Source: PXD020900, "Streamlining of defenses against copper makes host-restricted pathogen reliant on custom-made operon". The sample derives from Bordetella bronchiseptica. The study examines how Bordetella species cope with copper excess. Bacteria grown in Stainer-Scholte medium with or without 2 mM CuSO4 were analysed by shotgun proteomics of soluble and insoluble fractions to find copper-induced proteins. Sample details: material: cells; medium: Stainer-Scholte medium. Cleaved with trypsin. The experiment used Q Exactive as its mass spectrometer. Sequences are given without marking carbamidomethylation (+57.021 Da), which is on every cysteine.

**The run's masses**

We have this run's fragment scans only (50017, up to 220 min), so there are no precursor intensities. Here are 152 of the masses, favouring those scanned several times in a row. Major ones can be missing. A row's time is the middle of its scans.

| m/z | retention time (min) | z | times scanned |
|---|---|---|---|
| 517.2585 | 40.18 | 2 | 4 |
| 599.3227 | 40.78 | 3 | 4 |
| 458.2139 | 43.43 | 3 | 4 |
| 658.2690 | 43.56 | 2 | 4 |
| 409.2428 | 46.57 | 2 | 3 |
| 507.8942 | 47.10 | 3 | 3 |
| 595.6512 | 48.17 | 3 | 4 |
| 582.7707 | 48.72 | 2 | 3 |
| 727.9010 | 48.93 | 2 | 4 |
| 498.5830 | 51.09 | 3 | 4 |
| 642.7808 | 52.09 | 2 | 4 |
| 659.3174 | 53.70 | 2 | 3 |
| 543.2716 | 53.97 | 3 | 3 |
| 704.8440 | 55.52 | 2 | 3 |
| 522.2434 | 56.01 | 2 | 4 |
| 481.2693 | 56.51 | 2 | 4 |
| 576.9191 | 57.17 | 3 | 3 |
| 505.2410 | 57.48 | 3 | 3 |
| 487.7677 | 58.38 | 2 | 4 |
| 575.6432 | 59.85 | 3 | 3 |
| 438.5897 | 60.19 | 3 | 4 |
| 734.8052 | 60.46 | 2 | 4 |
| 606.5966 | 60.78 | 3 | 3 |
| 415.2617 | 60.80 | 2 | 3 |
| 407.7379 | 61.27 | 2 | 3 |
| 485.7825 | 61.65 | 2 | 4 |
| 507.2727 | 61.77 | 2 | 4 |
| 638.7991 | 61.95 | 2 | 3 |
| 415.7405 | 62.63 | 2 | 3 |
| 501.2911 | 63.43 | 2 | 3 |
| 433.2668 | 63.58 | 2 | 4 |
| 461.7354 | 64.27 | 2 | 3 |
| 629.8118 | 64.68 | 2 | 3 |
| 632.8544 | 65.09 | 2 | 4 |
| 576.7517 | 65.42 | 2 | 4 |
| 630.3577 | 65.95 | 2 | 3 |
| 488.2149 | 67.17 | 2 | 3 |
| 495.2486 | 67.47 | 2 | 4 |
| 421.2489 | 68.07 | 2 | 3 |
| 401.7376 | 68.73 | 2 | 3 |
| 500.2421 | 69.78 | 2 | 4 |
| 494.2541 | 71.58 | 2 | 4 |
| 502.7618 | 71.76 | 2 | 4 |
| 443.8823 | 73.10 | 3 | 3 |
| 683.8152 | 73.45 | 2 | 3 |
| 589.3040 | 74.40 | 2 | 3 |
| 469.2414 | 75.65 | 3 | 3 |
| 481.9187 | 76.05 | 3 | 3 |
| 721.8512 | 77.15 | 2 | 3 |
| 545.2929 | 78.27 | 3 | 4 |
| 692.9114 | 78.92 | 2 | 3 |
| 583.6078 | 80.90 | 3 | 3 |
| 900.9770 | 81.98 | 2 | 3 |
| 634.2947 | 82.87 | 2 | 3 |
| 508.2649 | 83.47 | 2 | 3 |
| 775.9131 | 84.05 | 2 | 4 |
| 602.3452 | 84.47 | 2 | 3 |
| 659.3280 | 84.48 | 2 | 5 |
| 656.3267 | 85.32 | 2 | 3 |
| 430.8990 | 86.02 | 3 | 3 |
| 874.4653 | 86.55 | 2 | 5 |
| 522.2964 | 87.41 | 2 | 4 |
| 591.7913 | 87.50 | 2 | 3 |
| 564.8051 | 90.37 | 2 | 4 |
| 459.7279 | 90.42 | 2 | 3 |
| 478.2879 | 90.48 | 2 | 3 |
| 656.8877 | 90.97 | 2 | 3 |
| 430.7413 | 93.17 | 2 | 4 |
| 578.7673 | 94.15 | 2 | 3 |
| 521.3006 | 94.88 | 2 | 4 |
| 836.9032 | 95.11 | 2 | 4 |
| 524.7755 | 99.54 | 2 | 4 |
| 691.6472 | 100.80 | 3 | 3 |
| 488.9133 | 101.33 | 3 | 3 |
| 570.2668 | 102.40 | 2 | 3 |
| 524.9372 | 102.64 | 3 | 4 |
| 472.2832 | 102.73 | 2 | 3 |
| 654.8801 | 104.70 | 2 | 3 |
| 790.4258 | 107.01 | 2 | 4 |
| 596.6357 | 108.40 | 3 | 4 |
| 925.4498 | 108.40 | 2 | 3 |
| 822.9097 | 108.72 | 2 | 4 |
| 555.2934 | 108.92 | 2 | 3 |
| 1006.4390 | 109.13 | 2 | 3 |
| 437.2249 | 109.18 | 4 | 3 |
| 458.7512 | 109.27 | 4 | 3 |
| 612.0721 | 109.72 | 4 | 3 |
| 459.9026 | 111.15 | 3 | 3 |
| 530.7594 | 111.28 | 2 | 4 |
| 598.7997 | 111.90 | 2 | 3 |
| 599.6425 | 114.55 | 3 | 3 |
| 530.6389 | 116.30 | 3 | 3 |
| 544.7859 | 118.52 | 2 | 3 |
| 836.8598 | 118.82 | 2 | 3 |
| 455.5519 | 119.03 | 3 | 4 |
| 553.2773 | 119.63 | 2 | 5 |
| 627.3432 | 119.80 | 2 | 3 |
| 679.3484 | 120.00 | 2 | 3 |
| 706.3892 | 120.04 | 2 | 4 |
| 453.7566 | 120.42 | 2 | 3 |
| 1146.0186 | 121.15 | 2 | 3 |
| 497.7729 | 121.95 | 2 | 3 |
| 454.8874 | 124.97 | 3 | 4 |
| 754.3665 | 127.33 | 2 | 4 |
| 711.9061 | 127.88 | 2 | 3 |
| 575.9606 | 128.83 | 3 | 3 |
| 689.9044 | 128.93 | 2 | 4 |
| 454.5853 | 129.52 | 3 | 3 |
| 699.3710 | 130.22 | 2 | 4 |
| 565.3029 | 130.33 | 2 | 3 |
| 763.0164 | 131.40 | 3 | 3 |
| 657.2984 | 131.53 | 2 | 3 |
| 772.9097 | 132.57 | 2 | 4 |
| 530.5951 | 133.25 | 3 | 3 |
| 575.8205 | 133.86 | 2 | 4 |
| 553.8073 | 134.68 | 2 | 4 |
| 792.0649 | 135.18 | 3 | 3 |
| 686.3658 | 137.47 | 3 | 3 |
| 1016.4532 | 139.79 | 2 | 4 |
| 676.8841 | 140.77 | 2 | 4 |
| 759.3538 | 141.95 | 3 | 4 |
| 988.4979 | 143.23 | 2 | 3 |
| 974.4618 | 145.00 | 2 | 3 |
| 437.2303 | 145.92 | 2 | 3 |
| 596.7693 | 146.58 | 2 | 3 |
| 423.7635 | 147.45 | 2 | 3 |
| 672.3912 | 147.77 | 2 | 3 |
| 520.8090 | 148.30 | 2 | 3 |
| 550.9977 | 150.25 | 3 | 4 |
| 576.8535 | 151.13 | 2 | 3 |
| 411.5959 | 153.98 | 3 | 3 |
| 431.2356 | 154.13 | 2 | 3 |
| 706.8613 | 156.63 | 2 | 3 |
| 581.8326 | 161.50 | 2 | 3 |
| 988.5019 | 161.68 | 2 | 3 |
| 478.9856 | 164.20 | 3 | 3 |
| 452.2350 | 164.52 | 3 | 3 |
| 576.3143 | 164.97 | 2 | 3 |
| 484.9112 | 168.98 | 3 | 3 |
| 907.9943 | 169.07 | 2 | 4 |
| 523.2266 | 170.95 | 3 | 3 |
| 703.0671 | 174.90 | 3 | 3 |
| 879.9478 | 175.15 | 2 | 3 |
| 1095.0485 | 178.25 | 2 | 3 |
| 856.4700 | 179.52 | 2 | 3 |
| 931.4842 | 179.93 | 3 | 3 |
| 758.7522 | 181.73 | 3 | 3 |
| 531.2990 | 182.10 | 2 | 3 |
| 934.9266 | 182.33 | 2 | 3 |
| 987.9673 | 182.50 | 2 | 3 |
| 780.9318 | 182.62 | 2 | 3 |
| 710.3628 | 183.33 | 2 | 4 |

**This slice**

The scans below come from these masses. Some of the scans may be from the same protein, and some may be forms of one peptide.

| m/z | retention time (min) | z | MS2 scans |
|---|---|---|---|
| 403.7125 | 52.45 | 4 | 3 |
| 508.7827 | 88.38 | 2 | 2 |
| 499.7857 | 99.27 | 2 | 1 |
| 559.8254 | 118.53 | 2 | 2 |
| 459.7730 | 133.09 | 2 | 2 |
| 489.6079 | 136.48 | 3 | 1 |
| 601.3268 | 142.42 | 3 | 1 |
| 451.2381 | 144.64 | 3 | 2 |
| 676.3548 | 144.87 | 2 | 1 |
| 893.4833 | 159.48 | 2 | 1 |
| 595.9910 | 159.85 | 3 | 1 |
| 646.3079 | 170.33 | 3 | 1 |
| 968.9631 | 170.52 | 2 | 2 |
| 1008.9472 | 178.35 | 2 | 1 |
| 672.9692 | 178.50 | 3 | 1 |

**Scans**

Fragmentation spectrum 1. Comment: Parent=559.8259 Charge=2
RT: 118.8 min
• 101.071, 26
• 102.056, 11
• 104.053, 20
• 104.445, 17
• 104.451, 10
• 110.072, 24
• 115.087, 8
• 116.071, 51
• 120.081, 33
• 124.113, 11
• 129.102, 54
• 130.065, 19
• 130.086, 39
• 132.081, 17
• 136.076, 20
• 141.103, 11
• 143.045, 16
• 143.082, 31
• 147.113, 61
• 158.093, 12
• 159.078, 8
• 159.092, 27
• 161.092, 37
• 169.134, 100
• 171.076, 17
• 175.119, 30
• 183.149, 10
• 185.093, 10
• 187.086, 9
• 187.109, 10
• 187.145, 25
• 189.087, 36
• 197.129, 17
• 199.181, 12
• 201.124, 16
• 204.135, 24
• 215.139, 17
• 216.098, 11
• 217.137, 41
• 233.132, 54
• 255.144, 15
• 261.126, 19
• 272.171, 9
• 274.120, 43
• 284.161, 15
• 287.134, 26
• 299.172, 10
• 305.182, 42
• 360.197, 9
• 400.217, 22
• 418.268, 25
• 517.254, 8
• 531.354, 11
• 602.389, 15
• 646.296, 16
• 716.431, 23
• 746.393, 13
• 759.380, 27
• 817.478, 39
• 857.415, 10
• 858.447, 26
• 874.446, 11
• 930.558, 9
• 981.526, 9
What each peak is: 129.102 = y1-H2O, 130.086 = y1-NH3, 147.113 = y1, 161.092 = a2, 171.076 = b2-H2O, 189.087 = b2, 284.161 = b3-H2O, 287.134 = internal TNA, 299.172 = internal NAL, 305.182 = y3, 400.217 = internal LTNA, 418.268 = y4, 531.354 = y5, 602.389 = y6, 716.431 = y7, 817.478 = y8, 930.558 = y9
Peptide candidates: {"STLTNALIGTK": "confident"}
From: GTPase Era (era, Q7WD33)
Likely also present: M[Oxidation]IVIEMNPR, charge 2, m/z 559.79; its peaks: 175.119 = y1, 261.126 = b2, 272.171 = y2, 360.197 = b3, 517.254 = y4, 646.296 = y5, 759.380 = y6, 858.447 = y7

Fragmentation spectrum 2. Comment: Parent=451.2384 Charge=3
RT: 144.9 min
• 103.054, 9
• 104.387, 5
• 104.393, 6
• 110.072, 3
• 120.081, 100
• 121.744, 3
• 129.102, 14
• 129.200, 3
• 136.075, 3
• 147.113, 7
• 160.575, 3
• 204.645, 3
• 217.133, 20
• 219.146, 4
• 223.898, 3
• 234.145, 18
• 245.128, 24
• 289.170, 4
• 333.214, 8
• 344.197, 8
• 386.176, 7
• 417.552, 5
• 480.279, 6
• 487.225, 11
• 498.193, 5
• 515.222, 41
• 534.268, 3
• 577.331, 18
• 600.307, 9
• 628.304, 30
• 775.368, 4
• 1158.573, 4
What each peak is: 120.081 = imm(F), 129.102 = y1-H2O, 147.113 = y1, 217.133 = internal FP-CO, 234.145 = y2, 245.128 = internal FP, 289.170 = y5++, 333.214 = y3, 344.197 = internal PFV, 386.176 = b3, 480.279 = y4, 487.225 = a4, 498.193 = b4-NH3, 515.222 = b4, 577.331 = y5, 600.307 = a5, 628.304 = b5, 775.368 = b6
Peptide candidates: {"NRDELFPFVSK": "confident"}
From: GTPase Era (era, Q7WD33)

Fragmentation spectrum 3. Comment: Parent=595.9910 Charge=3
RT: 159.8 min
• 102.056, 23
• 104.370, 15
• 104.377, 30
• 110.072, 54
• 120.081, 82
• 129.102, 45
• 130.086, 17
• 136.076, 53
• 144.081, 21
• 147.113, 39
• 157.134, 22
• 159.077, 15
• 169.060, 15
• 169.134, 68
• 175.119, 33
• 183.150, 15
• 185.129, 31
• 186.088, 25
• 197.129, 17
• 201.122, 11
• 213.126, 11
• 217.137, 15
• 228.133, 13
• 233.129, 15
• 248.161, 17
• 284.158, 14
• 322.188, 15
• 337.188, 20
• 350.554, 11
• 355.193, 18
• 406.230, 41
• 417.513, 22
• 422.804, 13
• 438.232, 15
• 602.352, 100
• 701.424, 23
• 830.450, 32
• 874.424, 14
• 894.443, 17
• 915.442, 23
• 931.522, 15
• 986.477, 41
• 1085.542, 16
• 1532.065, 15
What each peak is: 110.072 = imm(H), 129.102 = y1-H2O, 130.086 = y1-NH3, 136.076 = imm(Y), 147.113 = y1, 217.137 = a2, 248.161 = y2, 284.158 = internal PVS, 322.188 = internal ALH, 406.230 = y4, 602.352 = y6, 701.424 = y7, 915.442 = b8, 986.477 = b9, 1085.542 = b10
Peptide candidates: {"LMALHAYDAVVPVSATK": "probable"}
From: GTPase Era (era, Q7WD33)

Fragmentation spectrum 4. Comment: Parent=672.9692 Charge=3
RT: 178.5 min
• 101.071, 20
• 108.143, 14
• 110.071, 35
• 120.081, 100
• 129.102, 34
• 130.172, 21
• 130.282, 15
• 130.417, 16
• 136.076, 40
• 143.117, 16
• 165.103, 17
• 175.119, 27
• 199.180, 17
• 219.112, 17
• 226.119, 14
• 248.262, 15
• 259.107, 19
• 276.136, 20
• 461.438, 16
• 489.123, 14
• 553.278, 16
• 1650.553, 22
What each peak is: 101.071 = imm(Q), 120.081 = imm(F), 136.076 = imm(Y), 175.119 = y1, 219.112 = internal FA, 259.107 = b2-NH3, 276.136 = b2, 553.278 = y4
Peptide candidates: {"FQFAETGPDDIENYTNR": "possible"}
From: PF07209 family protein (L490_2100, A0ABR4RI22), if the peptide is right

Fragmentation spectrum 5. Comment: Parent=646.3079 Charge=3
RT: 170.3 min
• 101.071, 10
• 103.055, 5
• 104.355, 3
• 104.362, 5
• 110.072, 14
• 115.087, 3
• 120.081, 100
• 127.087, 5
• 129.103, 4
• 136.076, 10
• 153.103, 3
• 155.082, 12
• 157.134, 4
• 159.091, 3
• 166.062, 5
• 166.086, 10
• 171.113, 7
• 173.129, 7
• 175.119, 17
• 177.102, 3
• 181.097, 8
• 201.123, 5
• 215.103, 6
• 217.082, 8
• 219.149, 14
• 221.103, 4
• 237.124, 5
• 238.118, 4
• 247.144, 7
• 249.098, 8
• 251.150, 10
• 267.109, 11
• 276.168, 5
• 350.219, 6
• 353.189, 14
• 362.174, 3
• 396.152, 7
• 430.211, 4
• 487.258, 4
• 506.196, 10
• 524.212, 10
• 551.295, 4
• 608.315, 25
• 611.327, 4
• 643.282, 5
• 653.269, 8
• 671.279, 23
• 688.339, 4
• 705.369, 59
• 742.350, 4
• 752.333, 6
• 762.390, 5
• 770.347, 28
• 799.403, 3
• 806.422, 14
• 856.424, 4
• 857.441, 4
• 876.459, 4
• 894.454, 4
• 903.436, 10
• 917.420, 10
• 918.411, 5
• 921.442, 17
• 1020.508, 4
What each peak is: 101.071 = imm(Q), 110.072 = imm(H), 120.081 = imm(F), 127.087 = internal PG-CO, 155.082 = internal PG, 175.119 = y1, 215.103 = internal VD, 217.082 = internal DT, 219.149 = internal FV-CO, 247.144 = internal FV, 249.098 = b2-H2O, 267.109 = b2, 276.168 = y2, 353.189 = y6++, 362.174 = internal FVD, 396.152 = b3, 430.211 = internal PGFQ, 506.196 = b4-H2O, 524.212 = b4, 551.295 = y4, 608.315 = y5, 643.282 = a5, 653.269 = b5-H2O, 671.279 = b5, 688.339 = y6-NH3, 705.369 = y6, 742.350 = a6, 752.333 = b6-H2O, 762.390 = y13-H2O++, 770.347 = b6, 806.422 = y7, 903.436 = y8-H2O, 917.420 = b7, 921.442 = y8, 1020.508 = y9
Peptide candidates: {"EHEQFVFVDTPGFQTR": "confident"}
From: GTPase Era (era, Q7WD33)

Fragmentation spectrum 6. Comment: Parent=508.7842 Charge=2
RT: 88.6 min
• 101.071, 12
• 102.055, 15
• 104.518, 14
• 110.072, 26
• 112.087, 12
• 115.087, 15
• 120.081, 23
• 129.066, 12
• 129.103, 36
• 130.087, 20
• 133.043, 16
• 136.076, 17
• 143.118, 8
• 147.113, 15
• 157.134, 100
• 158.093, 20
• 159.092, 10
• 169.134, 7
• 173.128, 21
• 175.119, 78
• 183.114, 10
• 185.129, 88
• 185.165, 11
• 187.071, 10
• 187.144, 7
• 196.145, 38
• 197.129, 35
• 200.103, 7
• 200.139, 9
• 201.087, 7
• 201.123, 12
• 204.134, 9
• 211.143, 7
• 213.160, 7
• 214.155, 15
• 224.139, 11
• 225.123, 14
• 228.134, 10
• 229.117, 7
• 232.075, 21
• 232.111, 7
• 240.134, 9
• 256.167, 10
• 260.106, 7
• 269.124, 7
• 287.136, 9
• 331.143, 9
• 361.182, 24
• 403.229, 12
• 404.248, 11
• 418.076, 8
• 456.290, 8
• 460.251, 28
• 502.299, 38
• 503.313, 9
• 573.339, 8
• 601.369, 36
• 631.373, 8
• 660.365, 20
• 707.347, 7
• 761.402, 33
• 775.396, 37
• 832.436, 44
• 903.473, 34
What each peak is: 102.055 = imm(E), 112.087 = imm(R-NH3), 133.043 = imm(C(cam)), 157.134 = a2, 158.093 = y1-NH3, 175.119 = y1, 185.129 = b2, 201.123 = internal VE-CO, 229.117 = internal VE, 232.075 = internal AC, 232.111 = internal CV-CO, 256.167 = b3, 260.106 = internal CV, 287.136 = y2-NH3, 331.143 = internal ACV, 403.229 = y3, 502.299 = y4, 601.369 = y5, 761.402 = y6, 832.436 = y7, 903.473 = y8
Peptide candidates: {"IAACVVVER": "confident"}
From: GTPase Era (era, Q7WD33)

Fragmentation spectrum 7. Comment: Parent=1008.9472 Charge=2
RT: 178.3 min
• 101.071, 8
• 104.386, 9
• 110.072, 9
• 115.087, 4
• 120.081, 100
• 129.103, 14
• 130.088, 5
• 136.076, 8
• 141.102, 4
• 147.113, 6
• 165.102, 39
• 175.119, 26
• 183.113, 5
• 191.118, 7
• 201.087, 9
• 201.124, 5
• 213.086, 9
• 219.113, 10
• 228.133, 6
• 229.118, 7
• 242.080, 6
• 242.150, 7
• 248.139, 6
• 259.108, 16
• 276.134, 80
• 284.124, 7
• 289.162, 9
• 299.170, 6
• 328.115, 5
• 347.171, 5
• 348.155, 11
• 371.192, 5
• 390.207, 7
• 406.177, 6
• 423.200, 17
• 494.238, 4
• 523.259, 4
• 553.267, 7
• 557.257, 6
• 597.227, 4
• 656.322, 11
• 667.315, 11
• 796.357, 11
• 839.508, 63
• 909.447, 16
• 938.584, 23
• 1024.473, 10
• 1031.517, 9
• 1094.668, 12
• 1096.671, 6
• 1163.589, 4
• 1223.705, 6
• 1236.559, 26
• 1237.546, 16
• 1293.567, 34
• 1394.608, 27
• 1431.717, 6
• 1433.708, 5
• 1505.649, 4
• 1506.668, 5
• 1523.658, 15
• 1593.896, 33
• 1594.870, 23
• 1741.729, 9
What each peak is: 101.071 = imm(Q), 120.081 = imm(F), 136.076 = imm(Y), 175.119 = y1, 191.118 = internal FA-CO, 201.087 = internal AE, 201.124 = internal DI-CO, 213.086 = internal PD, 219.113 = internal FA, 229.118 = internal DI, 248.139 = a2, 259.108 = b2-NH3, 276.134 = b2, 289.162 = y2, 328.115 = internal PDD, 347.171 = internal QFA, 348.155 = internal FAE, 390.207 = y3, 406.177 = b3-NH3, 423.200 = b3, 494.238 = b4, 553.267 = y4, 667.315 = y5, 796.357 = y6, 909.447 = y7, 1024.473 = y8, 1236.559 = y10, 1293.567 = y11, 1394.608 = y12, 1505.649 = y13-H2O, 1523.658 = y13
Peptide candidates: {"FQFAETGPDDIENYTNR": "confident"}
From: PF07209 family protein (L490_2100, A0ABR4RI22)

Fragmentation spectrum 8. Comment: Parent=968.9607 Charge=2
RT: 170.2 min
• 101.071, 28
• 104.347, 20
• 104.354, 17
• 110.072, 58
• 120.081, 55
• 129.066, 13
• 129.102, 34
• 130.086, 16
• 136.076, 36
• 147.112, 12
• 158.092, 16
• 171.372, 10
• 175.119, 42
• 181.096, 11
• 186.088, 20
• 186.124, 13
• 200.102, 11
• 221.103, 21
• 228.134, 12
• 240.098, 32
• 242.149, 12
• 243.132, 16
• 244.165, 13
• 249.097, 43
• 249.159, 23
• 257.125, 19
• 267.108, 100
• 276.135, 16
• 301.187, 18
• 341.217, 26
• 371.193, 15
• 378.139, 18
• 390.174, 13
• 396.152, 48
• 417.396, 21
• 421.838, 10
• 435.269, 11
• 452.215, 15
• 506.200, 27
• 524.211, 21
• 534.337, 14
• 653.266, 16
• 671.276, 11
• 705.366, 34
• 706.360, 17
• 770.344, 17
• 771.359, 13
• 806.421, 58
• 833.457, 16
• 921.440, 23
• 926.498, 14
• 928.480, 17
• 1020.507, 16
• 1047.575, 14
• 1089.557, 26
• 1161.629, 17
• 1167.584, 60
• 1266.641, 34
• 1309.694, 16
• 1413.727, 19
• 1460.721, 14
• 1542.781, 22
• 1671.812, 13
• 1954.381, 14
Same neutral mass as scan 5, in a different charge state and at about the same time. The peaks in common include scan 5's b4, b5, b6, y1, y6, y7, y8 and y9.
What each peak is: 101.071 = imm(Q), 110.072 = imm(H), 120.081 = imm(F), 158.092 = y1-NH3, 175.119 = y1, 249.097 = b2-H2O, 267.108 = b2, 276.135 = internal QF, 378.139 = b3-H2O, 396.152 = b3, 452.215 = y8-H2O++, 506.200 = b4-H2O, 524.211 = b4, 653.266 = b5-H2O, 671.276 = b5, 705.366 = y6, 770.344 = b6, 806.421 = y7, 921.440 = y8, 1020.507 = y9, 1167.584 = y10, 1266.641 = y11, 1413.727 = y12
Peptide candidates: {"EHEQFVFVDTPGFQTR": "confident"}
From: GTPase Era (era, Q7WD33)

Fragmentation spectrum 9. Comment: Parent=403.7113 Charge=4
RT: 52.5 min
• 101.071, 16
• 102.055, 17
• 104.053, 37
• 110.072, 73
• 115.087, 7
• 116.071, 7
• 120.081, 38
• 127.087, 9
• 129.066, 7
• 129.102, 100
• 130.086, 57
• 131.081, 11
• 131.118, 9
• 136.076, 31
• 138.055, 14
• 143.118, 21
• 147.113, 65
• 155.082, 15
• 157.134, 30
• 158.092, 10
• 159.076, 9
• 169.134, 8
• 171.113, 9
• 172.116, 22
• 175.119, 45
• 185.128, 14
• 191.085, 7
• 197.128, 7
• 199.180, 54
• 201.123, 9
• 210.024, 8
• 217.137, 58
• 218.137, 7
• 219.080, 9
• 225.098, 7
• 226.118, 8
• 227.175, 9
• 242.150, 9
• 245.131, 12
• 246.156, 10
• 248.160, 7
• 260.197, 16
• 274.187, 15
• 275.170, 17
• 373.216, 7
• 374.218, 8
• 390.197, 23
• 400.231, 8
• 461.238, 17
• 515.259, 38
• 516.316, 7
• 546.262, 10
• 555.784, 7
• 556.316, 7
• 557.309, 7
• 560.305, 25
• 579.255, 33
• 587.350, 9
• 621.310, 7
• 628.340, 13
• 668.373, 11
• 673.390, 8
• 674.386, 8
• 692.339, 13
What each peak is: none made
Peptide candidates: none found

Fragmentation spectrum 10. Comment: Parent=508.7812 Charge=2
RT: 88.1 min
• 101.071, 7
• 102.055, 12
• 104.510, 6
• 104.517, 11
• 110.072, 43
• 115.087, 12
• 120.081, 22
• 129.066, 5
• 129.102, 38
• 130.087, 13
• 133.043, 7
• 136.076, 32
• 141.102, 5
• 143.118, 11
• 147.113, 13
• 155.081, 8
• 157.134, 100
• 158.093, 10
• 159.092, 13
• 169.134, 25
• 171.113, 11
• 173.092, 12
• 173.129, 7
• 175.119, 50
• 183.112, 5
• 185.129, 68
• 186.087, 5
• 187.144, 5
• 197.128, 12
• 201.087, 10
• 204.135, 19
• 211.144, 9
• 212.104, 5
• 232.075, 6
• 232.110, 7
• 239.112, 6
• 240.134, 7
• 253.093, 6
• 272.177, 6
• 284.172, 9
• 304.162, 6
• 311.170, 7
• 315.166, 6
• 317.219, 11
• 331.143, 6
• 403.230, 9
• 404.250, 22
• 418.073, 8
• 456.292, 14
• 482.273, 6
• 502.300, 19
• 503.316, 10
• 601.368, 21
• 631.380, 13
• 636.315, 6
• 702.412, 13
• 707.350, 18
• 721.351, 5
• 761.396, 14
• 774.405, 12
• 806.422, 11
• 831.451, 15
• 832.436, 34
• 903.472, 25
The same precursor as scan 6. Shared peaks include scan 6's b2, y1, y3, y4, y5, y6, y7 and y8.
What each peak is: 102.055 = imm(E), 133.043 = imm(C(cam)), 157.134 = a2, 158.093 = y1-NH3, 175.119 = y1, 185.129 = b2, 304.162 = y2, 331.143 = internal ACV, 403.230 = y3, 502.300 = y4, 601.368 = y5, 761.396 = y6, 832.436 = y7, 903.472 = y8
Peptide candidates: {"IAACVVVER": "confident"}
From: GTPase Era (era, Q7WD33)
Likely also present: LAEAGAVSLGK, charge 2, m/z 508.29; its peaks: 147.113 = y1, 204.135 = y2, 317.219 = y3, 404.250 = y4, 503.316 = y5, 631.380 = y7, 702.412 = y8

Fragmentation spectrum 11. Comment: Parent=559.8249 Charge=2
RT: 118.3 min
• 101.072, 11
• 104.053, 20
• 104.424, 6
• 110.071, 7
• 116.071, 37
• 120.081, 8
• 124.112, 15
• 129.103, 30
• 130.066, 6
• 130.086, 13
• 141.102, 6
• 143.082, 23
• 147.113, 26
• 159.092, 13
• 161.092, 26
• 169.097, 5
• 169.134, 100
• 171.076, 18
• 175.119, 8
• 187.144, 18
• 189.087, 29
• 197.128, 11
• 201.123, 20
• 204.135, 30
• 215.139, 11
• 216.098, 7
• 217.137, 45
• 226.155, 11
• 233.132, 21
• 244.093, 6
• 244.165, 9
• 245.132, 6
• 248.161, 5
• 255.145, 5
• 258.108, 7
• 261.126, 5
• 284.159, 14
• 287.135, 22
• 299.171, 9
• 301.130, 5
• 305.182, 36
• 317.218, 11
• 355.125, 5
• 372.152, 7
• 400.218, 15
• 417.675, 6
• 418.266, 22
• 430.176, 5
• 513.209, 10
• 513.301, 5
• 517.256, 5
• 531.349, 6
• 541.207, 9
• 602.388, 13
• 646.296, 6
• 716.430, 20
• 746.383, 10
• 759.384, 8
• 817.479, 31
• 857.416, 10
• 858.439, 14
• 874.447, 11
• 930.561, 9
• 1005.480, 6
Same precursor as scan 1. Recurring here: scan 1's y1, y3, y4, y5, y6, y7, y8 and y9.
What each peak is: 129.103 = y1-H2O, 130.086 = y1-NH3, 147.113 = y1, 161.092 = a2, 171.076 = b2-H2O, 189.087 = b2, 248.161 = y2, 284.159 = b3-H2O, 287.135 = internal TNA, 299.171 = internal NAL, 305.182 = y3, 400.218 = internal LTNA, 418.266 = y4, 517.256 = b5, 531.349 = y5, 602.388 = y6, 716.430 = y7, 817.479 = y8, 930.561 = y9
Peptide candidates: {"STLTNALIGTK": "confident"}
From: GTPase Era (era, Q7WD33)

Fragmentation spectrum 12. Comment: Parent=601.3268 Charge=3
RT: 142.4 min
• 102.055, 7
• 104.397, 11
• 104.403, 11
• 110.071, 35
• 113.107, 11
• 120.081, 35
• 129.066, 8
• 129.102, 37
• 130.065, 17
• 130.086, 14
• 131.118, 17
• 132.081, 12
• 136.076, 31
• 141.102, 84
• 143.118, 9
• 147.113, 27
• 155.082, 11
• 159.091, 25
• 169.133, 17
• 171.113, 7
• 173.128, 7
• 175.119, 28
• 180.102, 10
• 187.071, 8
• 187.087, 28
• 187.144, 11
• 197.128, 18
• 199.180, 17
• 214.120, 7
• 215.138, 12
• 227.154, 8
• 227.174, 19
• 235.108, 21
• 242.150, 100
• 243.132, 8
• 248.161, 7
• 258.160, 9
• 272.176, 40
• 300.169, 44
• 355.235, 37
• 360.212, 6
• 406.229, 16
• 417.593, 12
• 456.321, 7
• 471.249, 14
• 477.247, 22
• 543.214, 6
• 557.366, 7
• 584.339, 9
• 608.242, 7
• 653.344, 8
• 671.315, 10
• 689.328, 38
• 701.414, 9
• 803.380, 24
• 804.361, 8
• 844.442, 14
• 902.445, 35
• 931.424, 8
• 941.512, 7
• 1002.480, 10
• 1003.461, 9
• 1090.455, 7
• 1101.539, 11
Compared with scan 3, the neutral mass is about 16.01 Da heavier. The peaks in common include scan 3's y1, y2, y4 and y7. Moved by the same mass: scan 3's b9 to 1002.480, b10 to 1101.539.
What each peak is: 110.071 = imm(H), 129.102 = y1-H2O, 130.086 = y1-NH3, 136.076 = imm(Y), 147.113 = y1, 197.128 = b2-CH4SO, 248.161 = y2, 406.229 = y4, 584.339 = y6-H2O, 653.344 = b6, 701.414 = y7, 931.424 = b8, 1002.480 = b9, 1101.539 = b10
Peptide candidates: {"LM[Oxidation]ALHAYDAVVPVSATK": "probable"}
From: GTPase Era (era, Q7WD33)

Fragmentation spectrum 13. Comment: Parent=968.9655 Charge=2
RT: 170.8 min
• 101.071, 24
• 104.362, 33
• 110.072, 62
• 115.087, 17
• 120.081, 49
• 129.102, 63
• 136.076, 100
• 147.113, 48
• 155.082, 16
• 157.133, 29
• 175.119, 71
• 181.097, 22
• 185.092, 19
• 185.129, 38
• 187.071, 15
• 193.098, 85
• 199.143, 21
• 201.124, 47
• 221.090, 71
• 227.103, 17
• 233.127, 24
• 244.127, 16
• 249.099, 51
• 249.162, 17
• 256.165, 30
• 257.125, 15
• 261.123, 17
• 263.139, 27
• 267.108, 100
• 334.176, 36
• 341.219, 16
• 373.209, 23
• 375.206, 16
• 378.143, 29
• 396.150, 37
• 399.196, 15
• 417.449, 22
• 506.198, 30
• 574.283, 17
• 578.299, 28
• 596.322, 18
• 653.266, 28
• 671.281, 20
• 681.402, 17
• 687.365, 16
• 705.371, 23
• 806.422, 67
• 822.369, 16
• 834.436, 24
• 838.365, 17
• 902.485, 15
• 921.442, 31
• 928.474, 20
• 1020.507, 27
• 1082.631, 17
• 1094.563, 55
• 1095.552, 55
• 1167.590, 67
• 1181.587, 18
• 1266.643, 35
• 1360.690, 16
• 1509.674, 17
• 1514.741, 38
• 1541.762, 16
The same precursor as scan 8. Recurring here: that scan's b5, y1, y6, y7, y8, y9, y10 and y11.
What each peak is: 101.071 = imm(Q), 110.072 = imm(H), 120.081 = imm(F), 175.119 = y1, 249.099 = b2-H2O, 267.108 = b2, 378.143 = b3-H2O, 396.150 = b3, 506.198 = b4-H2O, 653.266 = b5-H2O, 671.281 = b5, 687.365 = y6-H2O, 705.371 = y6, 806.422 = y7, 822.369 = b14-H2O++, 921.442 = y8, 1020.507 = y9, 1167.590 = y10, 1266.643 = y11, 1541.762 = y13
Peptide candidates: {"EHEQFVFVDTPGFQTR": "confident"}
From: GTPase Era (era, Q7WD33)

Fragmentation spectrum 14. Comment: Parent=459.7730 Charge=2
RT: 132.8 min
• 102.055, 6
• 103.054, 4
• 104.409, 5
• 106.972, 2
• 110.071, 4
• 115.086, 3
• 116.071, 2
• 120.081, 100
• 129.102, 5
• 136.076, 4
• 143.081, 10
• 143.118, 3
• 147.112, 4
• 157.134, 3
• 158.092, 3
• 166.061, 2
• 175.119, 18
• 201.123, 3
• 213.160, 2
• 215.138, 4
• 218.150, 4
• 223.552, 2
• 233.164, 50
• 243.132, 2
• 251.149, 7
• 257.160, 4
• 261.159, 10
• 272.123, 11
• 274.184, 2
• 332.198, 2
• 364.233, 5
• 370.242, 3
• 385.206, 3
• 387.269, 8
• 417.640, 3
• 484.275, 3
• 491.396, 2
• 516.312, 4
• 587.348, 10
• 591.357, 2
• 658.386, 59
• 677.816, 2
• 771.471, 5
What each peak is: 102.055 = imm(E), 115.086 = internal AA-CO, 120.081 = imm(F), 143.081 = internal AA, 158.092 = y1-NH3, 175.119 = y1, 213.160 = internal LV, 215.138 = internal EL-CO, 233.164 = a2, 243.132 = internal EL, 257.160 = y2-NH3, 261.159 = b2, 272.123 = internal AAE, 274.184 = y2, 332.198 = b3, 370.242 = y3-NH3, 385.206 = internal IAAE, 387.269 = y3, 516.312 = y4, 587.348 = y5, 658.386 = y6, 771.471 = y7
Peptide candidates: {"FIAAELVR": "confident"}
From: GTPase Era (era, Q7WD33)

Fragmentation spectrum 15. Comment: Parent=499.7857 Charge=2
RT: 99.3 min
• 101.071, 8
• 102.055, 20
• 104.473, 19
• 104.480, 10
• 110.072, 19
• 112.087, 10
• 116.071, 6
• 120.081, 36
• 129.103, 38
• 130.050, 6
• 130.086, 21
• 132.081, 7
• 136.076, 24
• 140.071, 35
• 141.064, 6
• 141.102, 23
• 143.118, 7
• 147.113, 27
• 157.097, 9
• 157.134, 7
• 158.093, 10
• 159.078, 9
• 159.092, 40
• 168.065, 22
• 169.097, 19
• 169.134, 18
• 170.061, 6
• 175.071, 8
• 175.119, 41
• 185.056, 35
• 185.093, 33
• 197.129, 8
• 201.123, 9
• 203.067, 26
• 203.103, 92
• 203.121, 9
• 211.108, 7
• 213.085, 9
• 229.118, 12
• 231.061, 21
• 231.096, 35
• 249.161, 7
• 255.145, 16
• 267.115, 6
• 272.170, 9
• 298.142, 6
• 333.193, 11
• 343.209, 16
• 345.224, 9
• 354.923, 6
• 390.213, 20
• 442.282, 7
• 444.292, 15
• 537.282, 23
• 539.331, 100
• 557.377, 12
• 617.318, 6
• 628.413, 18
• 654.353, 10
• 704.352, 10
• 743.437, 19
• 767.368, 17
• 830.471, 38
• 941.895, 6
What each peak is: 112.087 = imm(R-NH3), 141.102 = a2, 158.093 = y1-NH3, 169.097 = b2, 175.119 = y1, 345.224 = y3, 444.292 = y4, 557.377 = y5, 628.413 = y6, 743.437 = y7, 830.471 = y8
Peptide candidates: {"APSDALVAVR": "confident"}
From: ABC transporter, substrate-binding protein, family 3 (L490_2847, A0ABR4RBY1)

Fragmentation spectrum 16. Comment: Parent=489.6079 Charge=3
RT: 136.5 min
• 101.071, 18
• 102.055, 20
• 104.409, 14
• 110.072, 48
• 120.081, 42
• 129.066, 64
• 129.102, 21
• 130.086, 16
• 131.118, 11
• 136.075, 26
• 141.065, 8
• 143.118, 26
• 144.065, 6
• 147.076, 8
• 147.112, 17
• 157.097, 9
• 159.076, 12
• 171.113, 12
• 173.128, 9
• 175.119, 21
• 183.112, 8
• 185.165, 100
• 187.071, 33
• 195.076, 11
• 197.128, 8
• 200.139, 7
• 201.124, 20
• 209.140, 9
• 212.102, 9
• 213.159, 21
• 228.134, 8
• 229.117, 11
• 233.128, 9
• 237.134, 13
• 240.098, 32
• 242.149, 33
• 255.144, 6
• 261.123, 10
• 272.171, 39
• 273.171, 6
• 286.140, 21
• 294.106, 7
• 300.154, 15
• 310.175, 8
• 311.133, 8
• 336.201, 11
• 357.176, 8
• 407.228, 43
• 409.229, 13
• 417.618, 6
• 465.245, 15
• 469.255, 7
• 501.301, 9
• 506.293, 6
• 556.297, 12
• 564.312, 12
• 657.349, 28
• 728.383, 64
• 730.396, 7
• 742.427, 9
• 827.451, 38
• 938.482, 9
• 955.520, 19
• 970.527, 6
What each peak is: 101.071 = imm(Q), 102.055 = imm(E), 110.072 = imm(H), 120.081 = imm(F), 175.119 = y1, 185.165 = a2, 213.159 = b2, 255.144 = y2-NH3, 272.171 = y2, 286.140 = internal VGE, 300.154 = internal GEL, 409.229 = y3, 469.255 = y8-H2O++, 556.297 = y4, 657.349 = y5, 728.383 = y6, 827.451 = y7, 938.482 = y8-NH3
Peptide candidates: {"LVGELQVATFHPR": "confident"}
From: PF07209 family protein (L490_2100, A0ABR4RI22)

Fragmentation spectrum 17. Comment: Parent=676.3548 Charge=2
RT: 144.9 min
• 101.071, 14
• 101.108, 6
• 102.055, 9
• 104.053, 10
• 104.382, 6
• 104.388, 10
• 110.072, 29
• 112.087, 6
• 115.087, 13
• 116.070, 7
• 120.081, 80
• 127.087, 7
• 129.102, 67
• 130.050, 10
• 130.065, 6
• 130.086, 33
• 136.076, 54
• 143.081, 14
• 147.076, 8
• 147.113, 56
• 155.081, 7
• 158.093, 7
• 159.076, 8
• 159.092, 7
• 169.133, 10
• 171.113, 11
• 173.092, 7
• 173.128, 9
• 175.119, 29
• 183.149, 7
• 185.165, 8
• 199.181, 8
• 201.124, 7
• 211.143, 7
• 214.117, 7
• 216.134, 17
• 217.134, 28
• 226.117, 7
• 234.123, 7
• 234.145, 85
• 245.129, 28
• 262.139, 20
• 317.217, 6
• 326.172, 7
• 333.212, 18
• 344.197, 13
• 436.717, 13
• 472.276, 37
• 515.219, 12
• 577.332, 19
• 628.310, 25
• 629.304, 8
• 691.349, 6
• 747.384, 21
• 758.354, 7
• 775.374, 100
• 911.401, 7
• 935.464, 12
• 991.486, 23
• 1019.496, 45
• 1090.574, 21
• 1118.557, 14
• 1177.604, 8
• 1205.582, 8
The same neutral mass as scan 2, at another charge and at about the same time. The peaks in common include that scan's b4, b5, b6, y1, y2, y3 and y5.
What each peak is: 101.108 = imm(K), 102.055 = imm(E), 112.087 = imm(R-NH3), 120.081 = imm(F), 129.102 = y1-H2O, 130.086 = y1-NH3, 147.113 = y1, 216.134 = y2-H2O, 217.134 = internal FP-CO, 234.145 = y2, 245.129 = internal FP, 333.212 = y3, 344.197 = internal PFV, 436.717 = b7++, 515.219 = b4, 577.332 = y5, 628.310 = b5, 758.354 = b6-NH3, 775.374 = b6, 1019.496 = b8, 1090.574 = a9, 1118.557 = b9, 1177.604 = a10, 1205.582 = b10
Peptide candidates: {"NRDELFPFVSK": "confident"}
From: GTPase Era (era, Q7WD33)

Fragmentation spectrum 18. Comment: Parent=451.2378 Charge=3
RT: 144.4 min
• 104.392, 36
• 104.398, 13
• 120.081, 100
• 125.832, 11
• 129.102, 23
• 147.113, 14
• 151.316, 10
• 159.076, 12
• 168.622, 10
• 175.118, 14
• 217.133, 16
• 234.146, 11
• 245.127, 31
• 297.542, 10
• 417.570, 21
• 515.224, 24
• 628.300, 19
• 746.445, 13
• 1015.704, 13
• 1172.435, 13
Same precursor as scan 2. Recurring here: that scan's b4, b5, y1 and y2.
What each peak is: 120.081 = imm(F), 129.102 = y1-H2O, 147.113 = y1, 217.133 = internal FP-CO, 234.146 = y2, 245.127 = internal FP, 515.224 = b4, 628.300 = b5
Peptide candidates: {"NRDELFPFVSK": "probable"}
From: GTPase Era (era, Q7WD33)

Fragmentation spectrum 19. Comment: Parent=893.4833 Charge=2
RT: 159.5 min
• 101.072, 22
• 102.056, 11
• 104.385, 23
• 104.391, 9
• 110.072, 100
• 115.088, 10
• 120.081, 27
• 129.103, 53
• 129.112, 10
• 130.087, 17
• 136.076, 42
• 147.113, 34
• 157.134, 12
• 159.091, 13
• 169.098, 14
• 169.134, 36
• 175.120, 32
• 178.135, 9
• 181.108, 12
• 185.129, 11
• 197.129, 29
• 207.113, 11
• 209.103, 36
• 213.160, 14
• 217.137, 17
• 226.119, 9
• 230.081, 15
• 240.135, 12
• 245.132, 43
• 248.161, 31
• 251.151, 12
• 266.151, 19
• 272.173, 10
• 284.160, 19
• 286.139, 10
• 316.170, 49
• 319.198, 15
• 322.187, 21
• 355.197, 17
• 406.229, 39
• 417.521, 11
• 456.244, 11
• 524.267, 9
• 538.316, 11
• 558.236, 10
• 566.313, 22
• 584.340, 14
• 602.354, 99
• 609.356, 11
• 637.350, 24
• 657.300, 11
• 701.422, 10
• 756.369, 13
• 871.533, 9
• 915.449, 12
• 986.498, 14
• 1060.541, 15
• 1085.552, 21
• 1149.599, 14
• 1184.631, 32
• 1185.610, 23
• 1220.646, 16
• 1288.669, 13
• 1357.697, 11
The same neutral mass as scan 3, at another charge and at about the same time. Shared peaks include scan 3's b8, b10, y1, y2, y4, y6 and y7.
What each peak is: 110.072 = imm(H), 129.103 = y1-H2O, 130.087 = y1-NH3, 136.076 = imm(Y), 147.113 = y1, 157.134 = internal AL-CO, 169.134 = internal VP-CO, 181.108 = internal HA-CO, 185.129 = internal AL, 197.129 = internal VP, 209.103 = internal HA, 217.137 = a2, 245.132 = b2, 248.161 = y2, 251.151 = internal LH, 266.151 = internal PVS-H2O, 284.160 = internal PVS, 286.139 = internal DAV, 316.170 = b3, 319.198 = y3, 322.187 = internal ALH, 355.197 = internal PVSA, 406.229 = y4, 456.244 = internal PVSAT, 538.316 = a5, 566.313 = b5, 584.340 = y6-H2O, 602.354 = y6, 609.356 = a6, 637.350 = b6, 701.422 = y7, 871.533 = y9, 915.449 = b8, 1085.552 = b10, 1184.631 = b11, 1220.646 = y12, 1357.697 = y13
Peptide candidates: {"LMALHAYDAVVPVSATK": "confident"}
From: GTPase Era (era, Q7WD33)

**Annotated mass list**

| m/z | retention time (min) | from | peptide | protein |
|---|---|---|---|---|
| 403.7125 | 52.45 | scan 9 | unknown | - |
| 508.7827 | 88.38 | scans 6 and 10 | IAACVVVER | era |
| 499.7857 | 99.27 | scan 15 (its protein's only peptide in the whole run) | APSDALVAVR | ABC transporter, substrate-binding protein, family 3 (A0ABR4RBY1) (rests on one peptide) |
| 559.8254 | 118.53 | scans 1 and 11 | STLTNALIGTK | era |
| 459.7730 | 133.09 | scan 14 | FIAAELVR | era |
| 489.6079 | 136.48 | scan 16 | LVGELQVATFHPR | PF07209 family protein (A0ABR4RI22) |
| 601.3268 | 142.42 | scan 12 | LM[Oxidation]ALHAYDAVVPVSATK | era |
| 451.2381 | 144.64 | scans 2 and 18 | NRDELFPFVSK | era |
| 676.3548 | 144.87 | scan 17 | NRDELFPFVSK | era |
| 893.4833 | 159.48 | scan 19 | LMALHAYDAVVPVSATK | era |
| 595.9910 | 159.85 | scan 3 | LMALHAYDAVVPVSATK | era |
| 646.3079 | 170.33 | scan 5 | EHEQFVFVDTPGFQTR | era |
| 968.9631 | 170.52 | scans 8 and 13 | EHEQFVFVDTPGFQTR | era |
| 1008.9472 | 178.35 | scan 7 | FQFAETGPDDIENYTNR | PF07209 family protein (A0ABR4RI22) |
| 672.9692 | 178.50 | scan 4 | FQFAETGPDDIENYTNR (uncertain) | PF07209 family protein (A0ABR4RI22), if the peptide is right |

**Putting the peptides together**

- Scans 1, 2, 3, 5, 6, 8, 10, 11, 12, 13, 14, 17, 18 and 19: 6 peptides of GTPase Era (era, Q7WD33). These scans cover residues 22-32, 54-69, 130-157, 191-198 and 229-237 of its 296 residues.
- Scans 7 and 16: 2 peptides of PF07209 family protein (L490_2100, A0ABR4RI22). These scans cover residues 106-135 of its 183 residues. Scan 4 may belong here too.